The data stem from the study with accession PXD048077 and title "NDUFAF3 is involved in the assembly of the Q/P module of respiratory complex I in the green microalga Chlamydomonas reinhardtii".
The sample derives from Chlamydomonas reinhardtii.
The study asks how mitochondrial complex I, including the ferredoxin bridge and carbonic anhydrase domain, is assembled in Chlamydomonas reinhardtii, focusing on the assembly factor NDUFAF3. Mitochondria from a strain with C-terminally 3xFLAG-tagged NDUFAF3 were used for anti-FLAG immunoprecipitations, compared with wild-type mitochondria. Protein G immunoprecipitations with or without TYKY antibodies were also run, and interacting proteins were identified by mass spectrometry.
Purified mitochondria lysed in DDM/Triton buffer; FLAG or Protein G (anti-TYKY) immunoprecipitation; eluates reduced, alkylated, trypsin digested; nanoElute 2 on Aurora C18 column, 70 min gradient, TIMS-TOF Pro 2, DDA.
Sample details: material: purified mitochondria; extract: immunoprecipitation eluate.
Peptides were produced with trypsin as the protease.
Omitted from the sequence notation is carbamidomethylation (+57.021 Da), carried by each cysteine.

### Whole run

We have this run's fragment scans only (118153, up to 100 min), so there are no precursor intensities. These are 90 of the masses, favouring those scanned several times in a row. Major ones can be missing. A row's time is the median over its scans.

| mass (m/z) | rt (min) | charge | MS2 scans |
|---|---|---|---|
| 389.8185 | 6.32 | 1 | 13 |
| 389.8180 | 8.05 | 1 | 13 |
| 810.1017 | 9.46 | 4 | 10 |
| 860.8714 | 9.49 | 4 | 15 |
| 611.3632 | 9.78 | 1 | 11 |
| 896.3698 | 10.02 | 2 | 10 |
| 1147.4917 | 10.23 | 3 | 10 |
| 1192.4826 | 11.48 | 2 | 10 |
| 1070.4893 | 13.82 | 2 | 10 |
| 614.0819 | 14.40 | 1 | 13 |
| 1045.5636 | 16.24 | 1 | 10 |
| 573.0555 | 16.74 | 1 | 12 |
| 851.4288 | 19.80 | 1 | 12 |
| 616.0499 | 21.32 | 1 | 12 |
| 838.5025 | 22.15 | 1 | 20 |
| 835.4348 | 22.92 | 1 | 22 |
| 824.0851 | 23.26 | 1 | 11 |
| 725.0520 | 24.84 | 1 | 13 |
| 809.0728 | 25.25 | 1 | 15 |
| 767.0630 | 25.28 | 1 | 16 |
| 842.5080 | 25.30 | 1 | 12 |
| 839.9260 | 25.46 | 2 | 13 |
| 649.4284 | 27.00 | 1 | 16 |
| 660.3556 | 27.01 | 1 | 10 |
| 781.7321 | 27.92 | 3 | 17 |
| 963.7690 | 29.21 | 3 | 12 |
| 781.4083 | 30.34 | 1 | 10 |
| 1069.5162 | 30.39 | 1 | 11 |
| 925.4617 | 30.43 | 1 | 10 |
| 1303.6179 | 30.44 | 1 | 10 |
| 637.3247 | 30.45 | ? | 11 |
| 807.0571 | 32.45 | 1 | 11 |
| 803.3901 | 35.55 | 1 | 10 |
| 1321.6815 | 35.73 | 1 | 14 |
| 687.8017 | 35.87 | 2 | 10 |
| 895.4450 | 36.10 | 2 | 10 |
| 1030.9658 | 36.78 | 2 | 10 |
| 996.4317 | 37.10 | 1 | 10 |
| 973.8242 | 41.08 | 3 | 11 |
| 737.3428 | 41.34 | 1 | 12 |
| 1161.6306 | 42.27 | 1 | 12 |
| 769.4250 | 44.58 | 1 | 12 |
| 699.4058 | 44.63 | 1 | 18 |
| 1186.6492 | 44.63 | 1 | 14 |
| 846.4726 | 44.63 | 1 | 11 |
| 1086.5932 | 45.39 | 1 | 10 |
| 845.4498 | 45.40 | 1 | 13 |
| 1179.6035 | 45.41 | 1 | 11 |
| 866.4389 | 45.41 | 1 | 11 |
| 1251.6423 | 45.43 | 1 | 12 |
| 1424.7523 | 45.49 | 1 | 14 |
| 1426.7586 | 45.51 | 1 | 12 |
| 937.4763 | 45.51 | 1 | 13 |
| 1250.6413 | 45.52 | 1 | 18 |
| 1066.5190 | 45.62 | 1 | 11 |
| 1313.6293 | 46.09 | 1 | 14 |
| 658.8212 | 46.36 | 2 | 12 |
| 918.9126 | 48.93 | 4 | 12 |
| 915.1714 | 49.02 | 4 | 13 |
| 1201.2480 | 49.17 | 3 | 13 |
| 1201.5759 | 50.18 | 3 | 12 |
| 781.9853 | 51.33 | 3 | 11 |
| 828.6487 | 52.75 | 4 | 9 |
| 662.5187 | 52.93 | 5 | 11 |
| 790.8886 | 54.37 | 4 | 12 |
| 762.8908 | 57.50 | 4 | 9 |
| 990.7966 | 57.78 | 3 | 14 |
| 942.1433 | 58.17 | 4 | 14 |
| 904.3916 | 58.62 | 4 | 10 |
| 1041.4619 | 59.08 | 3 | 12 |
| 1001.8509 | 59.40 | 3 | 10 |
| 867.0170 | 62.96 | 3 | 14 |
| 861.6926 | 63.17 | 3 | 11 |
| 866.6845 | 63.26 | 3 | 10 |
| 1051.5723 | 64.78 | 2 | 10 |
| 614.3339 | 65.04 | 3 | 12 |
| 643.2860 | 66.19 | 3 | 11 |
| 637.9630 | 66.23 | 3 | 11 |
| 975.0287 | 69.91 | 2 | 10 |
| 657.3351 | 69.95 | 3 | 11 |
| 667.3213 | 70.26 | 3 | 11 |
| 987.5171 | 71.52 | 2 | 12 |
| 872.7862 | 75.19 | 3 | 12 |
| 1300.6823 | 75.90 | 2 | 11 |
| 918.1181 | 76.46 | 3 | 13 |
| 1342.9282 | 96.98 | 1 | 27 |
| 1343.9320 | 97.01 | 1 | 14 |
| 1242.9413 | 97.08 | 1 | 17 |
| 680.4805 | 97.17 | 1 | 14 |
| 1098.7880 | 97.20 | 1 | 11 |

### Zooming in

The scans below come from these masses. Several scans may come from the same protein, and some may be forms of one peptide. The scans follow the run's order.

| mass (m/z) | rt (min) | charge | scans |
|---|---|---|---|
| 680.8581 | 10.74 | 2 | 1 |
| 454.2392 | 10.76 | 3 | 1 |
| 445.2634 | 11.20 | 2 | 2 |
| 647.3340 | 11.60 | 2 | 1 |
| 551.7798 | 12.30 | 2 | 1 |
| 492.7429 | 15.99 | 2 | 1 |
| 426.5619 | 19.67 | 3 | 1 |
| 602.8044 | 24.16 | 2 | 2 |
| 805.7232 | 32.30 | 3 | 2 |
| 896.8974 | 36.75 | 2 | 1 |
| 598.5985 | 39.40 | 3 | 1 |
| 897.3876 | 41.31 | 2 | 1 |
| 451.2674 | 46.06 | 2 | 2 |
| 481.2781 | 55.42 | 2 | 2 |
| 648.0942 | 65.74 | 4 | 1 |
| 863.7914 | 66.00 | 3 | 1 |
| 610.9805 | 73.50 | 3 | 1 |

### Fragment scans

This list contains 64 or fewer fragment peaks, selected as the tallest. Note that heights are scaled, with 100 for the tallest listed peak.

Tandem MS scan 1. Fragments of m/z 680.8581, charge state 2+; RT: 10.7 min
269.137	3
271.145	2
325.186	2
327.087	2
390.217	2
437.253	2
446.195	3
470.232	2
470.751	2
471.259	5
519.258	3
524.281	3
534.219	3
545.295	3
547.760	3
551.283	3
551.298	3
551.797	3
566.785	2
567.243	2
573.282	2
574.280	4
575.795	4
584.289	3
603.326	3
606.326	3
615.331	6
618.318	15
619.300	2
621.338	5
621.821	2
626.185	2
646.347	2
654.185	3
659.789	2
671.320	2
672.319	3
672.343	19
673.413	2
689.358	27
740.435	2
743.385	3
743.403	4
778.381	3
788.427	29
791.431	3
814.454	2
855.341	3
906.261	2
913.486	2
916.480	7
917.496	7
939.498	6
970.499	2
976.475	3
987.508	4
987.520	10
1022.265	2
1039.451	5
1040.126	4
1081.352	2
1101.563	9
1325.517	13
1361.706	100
Assignments:
390.217 → y3 +QSR
519.258 → y4 +E
618.318 → y5 +V
689.358 → y6 +A
788.427 → y7 +V
916.480 → y8 +Q
987.520 → y9 +A
1101.563 → y10 +N
551.283 → y10^2
615.331 → y11^2 +K
573.282 → b5
672.343 → b6 +V
743.385 → b7 +A
970.499 → y9-17
606.326 → y11-18^2
Match: MKNAQVAVEQSR - confident, 99%
From: F-ATPase gamma subunit (CHLRE_15g635850v5, A0A2K3CWG2)

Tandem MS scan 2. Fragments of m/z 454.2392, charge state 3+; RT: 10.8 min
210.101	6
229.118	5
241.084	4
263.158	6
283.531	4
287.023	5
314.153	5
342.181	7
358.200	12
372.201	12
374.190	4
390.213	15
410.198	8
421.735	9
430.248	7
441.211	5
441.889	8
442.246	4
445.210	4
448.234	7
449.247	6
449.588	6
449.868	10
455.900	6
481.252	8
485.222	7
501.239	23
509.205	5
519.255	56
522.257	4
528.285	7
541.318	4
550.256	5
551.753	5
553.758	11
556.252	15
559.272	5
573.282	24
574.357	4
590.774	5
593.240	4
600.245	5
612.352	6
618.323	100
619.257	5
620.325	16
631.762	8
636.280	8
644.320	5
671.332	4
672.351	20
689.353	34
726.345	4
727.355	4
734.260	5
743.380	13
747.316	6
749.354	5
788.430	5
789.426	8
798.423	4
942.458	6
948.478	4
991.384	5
Same neutral mass as scan 1, at another charge and at about the same time. Recurring here: scan 1's b5, b6, b7, y3, y4, y5, y6 and y7.
Assignments:
390.213 → y3 +QSR
519.255 → y4 +E
618.323 → y5 +V
689.353 → y6 +A
788.430 → y7 +V
374.190 → b3 +MKN
573.282 → b5 +AQ
672.351 → b6 +V
743.380 → b7 +A
372.201 → b7^2
421.735 → b8^2 +V
501.239 → y4-18
556.252 → b5-17
448.234 → p-18^3
229.118 → VE internal
442.246 → KNAQ internal
Match: MKNAQVAVEQSR - confident, 99%
From: F-ATPase gamma subunit (CHLRE_15g635850v5, A0A2K3CWG2)

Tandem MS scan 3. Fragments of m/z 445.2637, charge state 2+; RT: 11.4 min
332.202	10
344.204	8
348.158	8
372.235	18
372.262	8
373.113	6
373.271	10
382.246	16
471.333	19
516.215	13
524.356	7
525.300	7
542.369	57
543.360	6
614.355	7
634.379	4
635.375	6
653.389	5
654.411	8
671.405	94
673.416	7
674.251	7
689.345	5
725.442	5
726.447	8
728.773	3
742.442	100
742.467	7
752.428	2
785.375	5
Assignments:
372.262 → y3 +KPK
471.333 → y4 +V
542.369 → y5 +A
671.405 → y6 +E
742.442 → y7 +A
348.158 → b3 +FAE
653.389 → y6-18
Match: FAEAVKPK - confident, 99%
From: Uncharacterized protein (CHLRE_07g338050v5, A8JCE9)

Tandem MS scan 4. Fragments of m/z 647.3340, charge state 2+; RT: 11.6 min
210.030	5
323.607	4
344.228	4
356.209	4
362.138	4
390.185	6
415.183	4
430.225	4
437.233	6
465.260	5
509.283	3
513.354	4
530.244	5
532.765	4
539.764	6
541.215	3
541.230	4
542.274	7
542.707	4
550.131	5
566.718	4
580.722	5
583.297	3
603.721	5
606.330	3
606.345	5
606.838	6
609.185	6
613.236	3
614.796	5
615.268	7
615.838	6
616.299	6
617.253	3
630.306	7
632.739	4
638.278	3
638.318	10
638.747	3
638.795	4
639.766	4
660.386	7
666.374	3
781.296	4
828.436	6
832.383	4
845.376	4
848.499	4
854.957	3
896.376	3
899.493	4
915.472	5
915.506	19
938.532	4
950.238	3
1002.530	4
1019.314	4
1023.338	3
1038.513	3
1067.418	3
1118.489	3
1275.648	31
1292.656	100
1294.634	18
Assignments:
513.354 → y4
660.386 → y5 +M[+15.9949]
915.506 → y8 +PAS
1002.530 → y9 +S
583.297 → y10^2 +Y
362.138 → b3-17
617.253 → b6-17
638.318 → p-18^2
Match: QYSPASM[+15.9949]RPIK - fairly confident, 90%
From: Uncharacterized protein (CHLRE_07g338050v5, A8JCE9)

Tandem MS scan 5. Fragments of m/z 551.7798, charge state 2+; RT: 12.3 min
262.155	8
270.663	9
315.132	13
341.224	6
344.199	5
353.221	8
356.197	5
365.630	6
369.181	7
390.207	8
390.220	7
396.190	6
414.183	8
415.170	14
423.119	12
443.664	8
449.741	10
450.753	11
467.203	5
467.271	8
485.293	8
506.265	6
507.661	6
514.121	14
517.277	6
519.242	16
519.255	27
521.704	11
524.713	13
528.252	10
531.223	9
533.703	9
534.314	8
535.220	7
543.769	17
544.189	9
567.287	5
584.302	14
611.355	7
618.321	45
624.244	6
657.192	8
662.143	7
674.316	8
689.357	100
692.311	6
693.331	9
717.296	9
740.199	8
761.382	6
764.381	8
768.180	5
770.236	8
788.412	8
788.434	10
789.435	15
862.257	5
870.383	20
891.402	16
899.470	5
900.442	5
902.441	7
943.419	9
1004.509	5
Against scan 2, the neutral mass is about 258.15 Da lighter. Shared peaks include scan 2's y3, y4, y5, y6 and y7. Moved by the same mass: scan 2's b5 to 315.132 (b3 here).
Assignments:
262.155 → y2 +SR
390.207 → y3 +Q
519.255 → y4 +E
618.321 → y5 +V
689.357 → y6 +A
788.434 → y7 +V
315.132 → b3 +N[+0.9840]AQ
584.302 → b6 +VAV
899.470 → y8-17
449.741 → y8-18^2
396.190 → b4-18
567.287 → b6-17
Match: N[+0.9840]AQVAVEQSR - leaning, 80% or NAQ[+0.9840]VAVEQSR - doubtful, 20%
The peaks do not settle the modification site.
From: F-ATPase gamma subunit (CHLRE_15g635850v5, A0A2K3CWG2)

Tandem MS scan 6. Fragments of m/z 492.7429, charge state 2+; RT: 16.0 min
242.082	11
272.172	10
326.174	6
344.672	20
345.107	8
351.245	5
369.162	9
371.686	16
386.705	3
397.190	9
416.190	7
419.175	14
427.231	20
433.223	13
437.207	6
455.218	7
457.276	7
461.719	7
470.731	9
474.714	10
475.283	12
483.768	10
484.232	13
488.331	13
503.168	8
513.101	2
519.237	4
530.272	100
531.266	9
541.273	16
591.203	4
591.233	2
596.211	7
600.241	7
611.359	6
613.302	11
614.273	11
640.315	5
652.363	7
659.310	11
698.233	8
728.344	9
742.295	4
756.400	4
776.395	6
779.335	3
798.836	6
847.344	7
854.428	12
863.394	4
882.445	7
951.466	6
Assignments:
433.223 → y4
530.272 → y5 +P
659.310 → y6 +E
326.174 → b3 +[-17.0265]-QLT
455.218 → b4 +E
416.190 → y4-17
371.686 → y7-18^2
437.207 → b4-18
484.232 → p-17^2
Match: [-17.0265]-QLTEPSGNR - fairly confident, 90%
From: F-ATPase gamma subunit (CHLRE_15g635850v5, A0A2K3CWG2)

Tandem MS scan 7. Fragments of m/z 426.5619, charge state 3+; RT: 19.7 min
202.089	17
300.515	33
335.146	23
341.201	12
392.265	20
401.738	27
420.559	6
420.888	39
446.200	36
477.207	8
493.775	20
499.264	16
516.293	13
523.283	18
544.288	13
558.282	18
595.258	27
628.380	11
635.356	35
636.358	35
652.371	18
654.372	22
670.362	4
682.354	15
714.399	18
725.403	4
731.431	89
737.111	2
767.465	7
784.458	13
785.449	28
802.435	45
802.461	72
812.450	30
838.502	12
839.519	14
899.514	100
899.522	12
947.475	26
Assignments:
731.431 → y6
802.461 → y7 +A
401.738 → y7^2
899.514 → y8 +P
493.775 → y9^2 +S
714.399 → y6-17
784.458 → y7-18
785.449 → y7-17
420.559 → p-18^3
420.888 → p-17^3
Match: QYSPASMRPIK - fairly confident, 90%
From: Uncharacterized protein (CHLRE_07g338050v5, A8JCE9)

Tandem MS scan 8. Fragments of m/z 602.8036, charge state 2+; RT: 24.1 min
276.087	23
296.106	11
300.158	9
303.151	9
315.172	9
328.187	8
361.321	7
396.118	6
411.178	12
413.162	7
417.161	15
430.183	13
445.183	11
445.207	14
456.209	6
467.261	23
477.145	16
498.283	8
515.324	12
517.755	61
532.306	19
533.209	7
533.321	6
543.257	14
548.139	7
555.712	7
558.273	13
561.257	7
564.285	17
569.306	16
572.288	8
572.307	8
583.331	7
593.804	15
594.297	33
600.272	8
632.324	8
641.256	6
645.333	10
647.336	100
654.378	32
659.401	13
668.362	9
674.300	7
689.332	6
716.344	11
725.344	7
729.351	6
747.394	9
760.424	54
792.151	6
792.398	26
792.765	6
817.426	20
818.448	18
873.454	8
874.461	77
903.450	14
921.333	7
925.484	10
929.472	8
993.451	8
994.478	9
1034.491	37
Assignments:
532.306 → y5
647.336 → y6 +N[+0.9840]
760.424 → y7 +L
817.426 → y8 +G
874.461 → y9 +G
1034.491 → y10 +C
517.755 → y10^2
445.183 → b5
558.273 → b6 +L
315.172 → y6-18^2
303.151 → a3
593.804 → p-18^2
594.297 → p-17^2
Match: GLCGGLN[+0.9840]SNIAK - fairly confident, 95%
From: F-ATPase gamma subunit (CHLRE_15g635850v5, A0A2K3CWG2)

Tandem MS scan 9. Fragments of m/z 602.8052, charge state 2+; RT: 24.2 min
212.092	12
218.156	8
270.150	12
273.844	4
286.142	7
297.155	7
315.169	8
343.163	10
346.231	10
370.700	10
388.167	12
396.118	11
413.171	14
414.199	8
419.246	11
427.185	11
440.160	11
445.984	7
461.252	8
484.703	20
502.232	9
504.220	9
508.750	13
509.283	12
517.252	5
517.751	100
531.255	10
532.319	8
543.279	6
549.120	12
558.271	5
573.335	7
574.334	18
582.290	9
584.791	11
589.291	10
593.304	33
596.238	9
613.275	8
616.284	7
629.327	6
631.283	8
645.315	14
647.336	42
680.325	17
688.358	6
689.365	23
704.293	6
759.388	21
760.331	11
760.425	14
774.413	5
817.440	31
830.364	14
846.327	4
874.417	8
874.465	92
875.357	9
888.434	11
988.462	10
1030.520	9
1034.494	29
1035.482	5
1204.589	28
The same precursor as scan 8 and at about the same time. The peaks in common include that scan's b6, y6, y7, y8, y9, y10 and y10^2.
Assignments:
647.336 → y6
760.425 → y7 +L
817.440 → y8 +G
874.465 → y9 +G
1034.494 → y10 +C
517.751 → y10^2
388.167 → b4
558.271 → b6 +GL
760.331 → b8 +N[+0.9840]S
629.327 → y6-18
315.169 → y6-18^2
508.750 → y10-18^2
286.142 → GLN[+0.9840] internal
343.163 → GGLN[+0.9840] internal
Match: GLCGGLN[+0.9840]SNIAK - fairly confident, 95% or GLCGGLNSN[+0.9840]IAK - doubtful, 5%
The peaks do not settle the modification site.
From: F-ATPase gamma subunit (CHLRE_15g635850v5, A0A2K3CWG2)

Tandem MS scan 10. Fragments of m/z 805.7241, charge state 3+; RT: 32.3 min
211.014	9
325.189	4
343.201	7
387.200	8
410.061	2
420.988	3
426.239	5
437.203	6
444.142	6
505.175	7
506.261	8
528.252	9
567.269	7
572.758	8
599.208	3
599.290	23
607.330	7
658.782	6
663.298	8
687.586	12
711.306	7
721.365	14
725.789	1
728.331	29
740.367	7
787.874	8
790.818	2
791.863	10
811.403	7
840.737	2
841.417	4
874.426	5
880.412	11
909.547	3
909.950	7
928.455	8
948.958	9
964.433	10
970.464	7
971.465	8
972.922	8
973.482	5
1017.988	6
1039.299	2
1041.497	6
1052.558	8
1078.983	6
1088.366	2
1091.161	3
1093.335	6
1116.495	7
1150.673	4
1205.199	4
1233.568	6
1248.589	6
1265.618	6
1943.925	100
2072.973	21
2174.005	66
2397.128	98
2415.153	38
Assignments:
528.252 → y4
599.290 → y5 +A
728.331 → y6 +E
841.417 → y7 +I
970.464 → y8 +E
567.269 → y9^2 +Y
880.412 → y15^2
1943.925 → y17 +PS
2072.973 → y18 +E
2174.005 → y19 +T
343.201 → b3 +QLT
787.874 → b14^2
711.306 → y6-17
1116.495 → y9-17
1078.983 → y19-17^2
325.189 → b3-18
1265.618 → b12-17
2415.153 → p
971.465 → y8 isotope
Match: QLTEPSGNRLDAYEIEASHER - confident, 99%
From: F-ATPase gamma subunit (CHLRE_15g635850v5, A0A2K3CWG2)

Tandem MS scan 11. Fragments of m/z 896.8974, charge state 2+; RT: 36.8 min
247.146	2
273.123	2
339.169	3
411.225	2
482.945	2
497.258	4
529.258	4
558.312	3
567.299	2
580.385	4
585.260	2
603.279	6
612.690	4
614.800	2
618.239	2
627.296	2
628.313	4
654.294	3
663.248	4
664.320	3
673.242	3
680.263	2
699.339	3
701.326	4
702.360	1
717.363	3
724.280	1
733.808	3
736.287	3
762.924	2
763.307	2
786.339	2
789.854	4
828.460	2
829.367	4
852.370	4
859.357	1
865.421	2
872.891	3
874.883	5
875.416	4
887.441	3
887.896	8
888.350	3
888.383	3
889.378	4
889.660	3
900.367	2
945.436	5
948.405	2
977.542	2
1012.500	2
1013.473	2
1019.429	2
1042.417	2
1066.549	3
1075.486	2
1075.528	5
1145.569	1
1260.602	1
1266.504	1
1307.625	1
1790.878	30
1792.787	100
Assignments:
411.225 → y3 +TYK
627.296 → y5 +SE
875.416 → y7 +TF
1260.602 → y10 +FTH
273.123 → b3 +TNG
680.263 → b6 +EMF
1019.429 → b9 +THT
663.248 → b6-17
763.307 → b7-18
900.367 → b8-18
733.808 → b13-17^2
887.896 → p-18^2
888.383 → p-17^2
1792.787 → p
Match: TNGEMFTHTFSETYK - fairly confident, 90%
From: F-ATPase gamma subunit (CHLRE_15g635850v5, A0A2K3CWG2)

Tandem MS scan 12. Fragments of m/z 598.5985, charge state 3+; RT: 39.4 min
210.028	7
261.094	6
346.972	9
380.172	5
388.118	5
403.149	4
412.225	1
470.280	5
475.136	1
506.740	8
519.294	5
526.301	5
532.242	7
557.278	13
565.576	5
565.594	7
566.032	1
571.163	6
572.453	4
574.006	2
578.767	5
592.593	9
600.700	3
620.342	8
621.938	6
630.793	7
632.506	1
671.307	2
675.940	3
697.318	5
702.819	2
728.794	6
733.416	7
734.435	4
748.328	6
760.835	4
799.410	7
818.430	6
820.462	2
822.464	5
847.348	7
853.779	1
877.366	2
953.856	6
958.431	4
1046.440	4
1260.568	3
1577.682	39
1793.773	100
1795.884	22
Assignments:
506.740 → y8^2
1260.568 → y10 +FT
630.793 → y10^2
760.835 → y12^2 +EM
1577.682 → y13 +G
403.149 → b4
592.593 → p-18^3
Match: TN[+0.9840]GEMFTHTFSETYK - tentative, 50%
From: F-ATPase gamma subunit (CHLRE_15g635850v5, A0A2K3CWG2), if the peptide is right

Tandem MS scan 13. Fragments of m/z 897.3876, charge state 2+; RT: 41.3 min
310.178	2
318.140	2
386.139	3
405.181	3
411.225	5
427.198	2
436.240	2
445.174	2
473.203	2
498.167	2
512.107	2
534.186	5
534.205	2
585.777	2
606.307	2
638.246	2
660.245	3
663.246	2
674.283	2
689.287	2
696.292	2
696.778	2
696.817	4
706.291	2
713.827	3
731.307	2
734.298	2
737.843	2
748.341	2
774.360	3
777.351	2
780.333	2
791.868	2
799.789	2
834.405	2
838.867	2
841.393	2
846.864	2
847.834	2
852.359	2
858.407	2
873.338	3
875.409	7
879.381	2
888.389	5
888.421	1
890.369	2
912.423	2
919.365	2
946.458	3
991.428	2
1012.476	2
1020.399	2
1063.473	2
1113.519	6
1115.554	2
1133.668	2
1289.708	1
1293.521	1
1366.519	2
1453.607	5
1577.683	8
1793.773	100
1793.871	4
Compared with scan 11, this peptide measures about 0.98 Da heavier. Shared peaks include scan 11's y3 and y7. Shifted by that mass: scan 11's b9 to 1020.399.
Assignments:
310.178 → y2 +YK
411.225 → y3 +T
774.360 → y6 +FSE
875.409 → y7 +T
1012.476 → y8 +H
1113.519 → y9 +T
1577.683 → y13
846.864 → y14^2 +N[+0.9840]
534.186 → b5
919.365 → b8 +FTH
1020.399 → b9 +T
780.333 → y13-18^2
663.246 → b6-18
1366.519 → b12-17
734.298 → b13-17^2
888.389 → p-18^2
1793.773 → p
Match: TN[+0.9840]GEMFTHTFSETYK - fairly confident, 95%
From: F-ATPase gamma subunit (CHLRE_15g635850v5, A0A2K3CWG2)

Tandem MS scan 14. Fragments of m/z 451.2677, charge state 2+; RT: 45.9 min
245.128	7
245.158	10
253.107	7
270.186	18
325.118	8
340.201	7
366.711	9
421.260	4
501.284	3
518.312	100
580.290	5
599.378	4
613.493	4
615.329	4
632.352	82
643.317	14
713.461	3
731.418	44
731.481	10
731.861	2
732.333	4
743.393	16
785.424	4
Assignments:
421.260 → y3 +FVR
518.312 → y4 +P
632.352 → y5 +N
731.418 → y6 +V
270.186 → b3 +GIV
501.284 → y4-17
615.329 → y5-17
245.128 → PF internal
Match: GIVNPFVR - confident, 99%
From: F-ATPase gamma subunit (CHLRE_15g635850v5, A0A2K3CWG2)

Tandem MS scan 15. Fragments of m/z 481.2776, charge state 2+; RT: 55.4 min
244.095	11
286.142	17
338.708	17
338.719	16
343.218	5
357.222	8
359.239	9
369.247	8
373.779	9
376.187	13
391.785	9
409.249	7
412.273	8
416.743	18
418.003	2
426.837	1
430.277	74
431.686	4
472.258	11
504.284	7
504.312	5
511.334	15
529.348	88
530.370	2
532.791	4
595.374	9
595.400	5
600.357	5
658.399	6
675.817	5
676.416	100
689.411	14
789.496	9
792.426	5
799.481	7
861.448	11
Assignments:
359.239 → y3 +LAR
430.277 → y4 +A
529.348 → y5 +V
676.416 → y6 +F
338.708 → y6^2
789.496 → y7 +L
286.142 → b3 +GDL
376.187 → DLF internal
Match: GDLFVALAR - confident, 99%
From: Uncharacterized protein (CHLRE_07g338050v5, A8JCE9)

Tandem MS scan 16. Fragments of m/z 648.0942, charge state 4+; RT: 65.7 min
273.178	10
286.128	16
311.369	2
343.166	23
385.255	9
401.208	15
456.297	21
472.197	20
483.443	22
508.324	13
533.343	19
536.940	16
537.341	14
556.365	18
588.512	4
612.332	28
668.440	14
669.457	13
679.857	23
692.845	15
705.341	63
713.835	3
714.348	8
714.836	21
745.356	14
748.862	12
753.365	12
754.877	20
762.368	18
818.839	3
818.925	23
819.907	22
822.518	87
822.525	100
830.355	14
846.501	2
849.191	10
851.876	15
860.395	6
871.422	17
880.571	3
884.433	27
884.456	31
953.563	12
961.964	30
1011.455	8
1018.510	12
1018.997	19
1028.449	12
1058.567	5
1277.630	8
Assignments:
385.255 → y3 +IPR
456.297 → y4 +A
668.440 → y6 +IV
822.518 → y8 +PG
953.563 → y9 +M
830.355 → b9
1028.449 → b11 +PT
713.835 → b15^2
762.368 → b16^2 +P
884.433 → b18^2 +IM
753.365 → b16-18^2
Match: GAPAGSHDHPTTPLSPIMPGIVAIPR - fairly confident, 90%
From: Uncharacterized protein (CHLRE_07g338050v5, A8JCE9)

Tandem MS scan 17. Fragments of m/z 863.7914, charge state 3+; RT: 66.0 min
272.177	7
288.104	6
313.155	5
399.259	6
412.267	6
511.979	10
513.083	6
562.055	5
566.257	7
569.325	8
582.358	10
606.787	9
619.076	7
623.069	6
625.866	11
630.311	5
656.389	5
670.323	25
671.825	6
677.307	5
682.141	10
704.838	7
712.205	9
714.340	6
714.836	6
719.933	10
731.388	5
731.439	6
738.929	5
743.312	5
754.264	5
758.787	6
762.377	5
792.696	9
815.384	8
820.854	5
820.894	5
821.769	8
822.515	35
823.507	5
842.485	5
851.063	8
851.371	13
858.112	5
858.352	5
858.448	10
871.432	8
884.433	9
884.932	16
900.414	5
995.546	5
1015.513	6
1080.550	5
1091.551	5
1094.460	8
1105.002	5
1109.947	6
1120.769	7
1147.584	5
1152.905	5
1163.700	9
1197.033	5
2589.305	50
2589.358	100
Same neutral mass as scan 16, in a different charge state and at about the same time. The peaks in common include that scan's b16^2, b18^2 and y8.
Assignments:
272.177 → y2 +PR
822.515 → y8
1163.700 → y11 +PIM
582.358 → y11^2
625.866 → y12^2 +S
670.323 → b14^2
762.377 → b16^2 +SP
884.433 → b18^2 +IM
704.838 → b15-18^2
858.112 → p-17^3
2589.358 → p
858.448 → p-17^3 isotope
884.932 → b18^2 isotope
Match: GAPAGSHDHPTTPLSPIMPGIVAIPR - tentative, 60%
From: Uncharacterized protein (CHLRE_07g338050v5, A8JCE9), if the peptide is right

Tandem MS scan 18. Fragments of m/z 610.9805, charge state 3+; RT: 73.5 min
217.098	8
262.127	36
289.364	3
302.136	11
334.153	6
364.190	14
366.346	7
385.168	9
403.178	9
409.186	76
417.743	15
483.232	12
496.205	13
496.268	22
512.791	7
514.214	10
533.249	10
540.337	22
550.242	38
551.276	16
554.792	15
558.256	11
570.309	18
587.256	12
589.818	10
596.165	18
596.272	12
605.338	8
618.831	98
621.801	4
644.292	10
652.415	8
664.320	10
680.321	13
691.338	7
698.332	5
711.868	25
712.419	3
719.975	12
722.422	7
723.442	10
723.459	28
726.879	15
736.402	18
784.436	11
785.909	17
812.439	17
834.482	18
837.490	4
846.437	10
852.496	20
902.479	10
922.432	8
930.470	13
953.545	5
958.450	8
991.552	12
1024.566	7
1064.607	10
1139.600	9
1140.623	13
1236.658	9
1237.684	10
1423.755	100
Assignments:
652.415 → y6
723.459 → y7 +A
852.496 → y8 +E
953.545 → y9 +T
1024.566 → y10 +A
512.791 → y10^2
1139.600 → y11 +D
570.309 → y11^2
1236.658 → y12 +P
618.831 → y12^2
711.868 → y13^2 +W
409.186 → b3 +FNF
834.482 → y8-18
417.743 → y8-18^2
302.136 → ATE internal
385.168 → PDAT internal
514.214 → PDATE internal
Match: FNFWPDATEALLHAAK - confident, 99%
From: Uncharacterized protein (CHLRE_07g338050v5, A8JCE9)

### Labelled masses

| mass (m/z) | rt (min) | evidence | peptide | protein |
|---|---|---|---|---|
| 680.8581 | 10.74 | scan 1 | MKNAQVAVEQSR | F-ATPase gamma subunit (A0A2K3CWG2) |
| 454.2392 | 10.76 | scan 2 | MKNAQVAVEQSR | F-ATPase gamma subunit (A0A2K3CWG2) |
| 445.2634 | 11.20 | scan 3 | FAEAVKPK | Uncharacterized protein (A8JCE9) |
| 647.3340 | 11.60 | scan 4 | QYSPASM[+15.9949]RPIK | Uncharacterized protein (A8JCE9) |
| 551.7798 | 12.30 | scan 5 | N[+0.9840]AQVAVEQSR (site uncertain) | F-ATPase gamma subunit (A0A2K3CWG2) |
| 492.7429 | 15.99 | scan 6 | [-17.0265]-QLTEPSGNR | F-ATPase gamma subunit (A0A2K3CWG2) |
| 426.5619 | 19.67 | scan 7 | QYSPASMRPIK | Uncharacterized protein (A8JCE9) |
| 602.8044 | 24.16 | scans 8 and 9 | GLCGGLN[+0.9840]SNIAK | F-ATPase gamma subunit (A0A2K3CWG2) |
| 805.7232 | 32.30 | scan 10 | QLTEPSGNRLDAYEIEASHER | F-ATPase gamma subunit (A0A2K3CWG2) |
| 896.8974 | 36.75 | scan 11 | TNGEMFTHTFSETYK | F-ATPase gamma subunit (A0A2K3CWG2) |
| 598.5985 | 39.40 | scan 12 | TN[+0.9840]GEMFTHTFSETYK (only a guess) | F-ATPase gamma subunit (A0A2K3CWG2), if the peptide is right |
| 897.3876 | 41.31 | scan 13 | TN[+0.9840]GEMFTHTFSETYK | F-ATPase gamma subunit (A0A2K3CWG2) |
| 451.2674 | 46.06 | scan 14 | GIVNPFVR | F-ATPase gamma subunit (A0A2K3CWG2) |
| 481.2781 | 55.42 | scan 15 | GDLFVALAR | Uncharacterized protein (A8JCE9) |
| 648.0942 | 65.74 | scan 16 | GAPAGSHDHPTTPLSPIMPGIVAIPR | Uncharacterized protein (A8JCE9) |
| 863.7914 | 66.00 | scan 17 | GAPAGSHDHPTTPLSPIMPGIVAIPR (uncertain) | Uncharacterized protein (A8JCE9), if the peptide is right |
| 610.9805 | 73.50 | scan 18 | FNFWPDATEALLHAAK | Uncharacterized protein (A8JCE9) |

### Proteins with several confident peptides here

- Scans 1, 2, 5, 6, 8, 9, 10, 11, 13 and 14: 7 peptides of F-ATPase gamma subunit (CHLRE_15g635850v5, A0A2K3CWG2). These scans cover residues 75-94, 117-128, 160-174 and 226-246 of its 343 residues. Scan 12 may belong here too.
- Scans 3, 4, 7, 15, 16 and 18: 5 peptides of Uncharacterized protein (CHLRE_07g338050v5, A8JCE9). These scans cover residues 33-58, 127-134, 237-245, 274-289 and 356-366 of its 366 residues. Scan 17 may belong here too.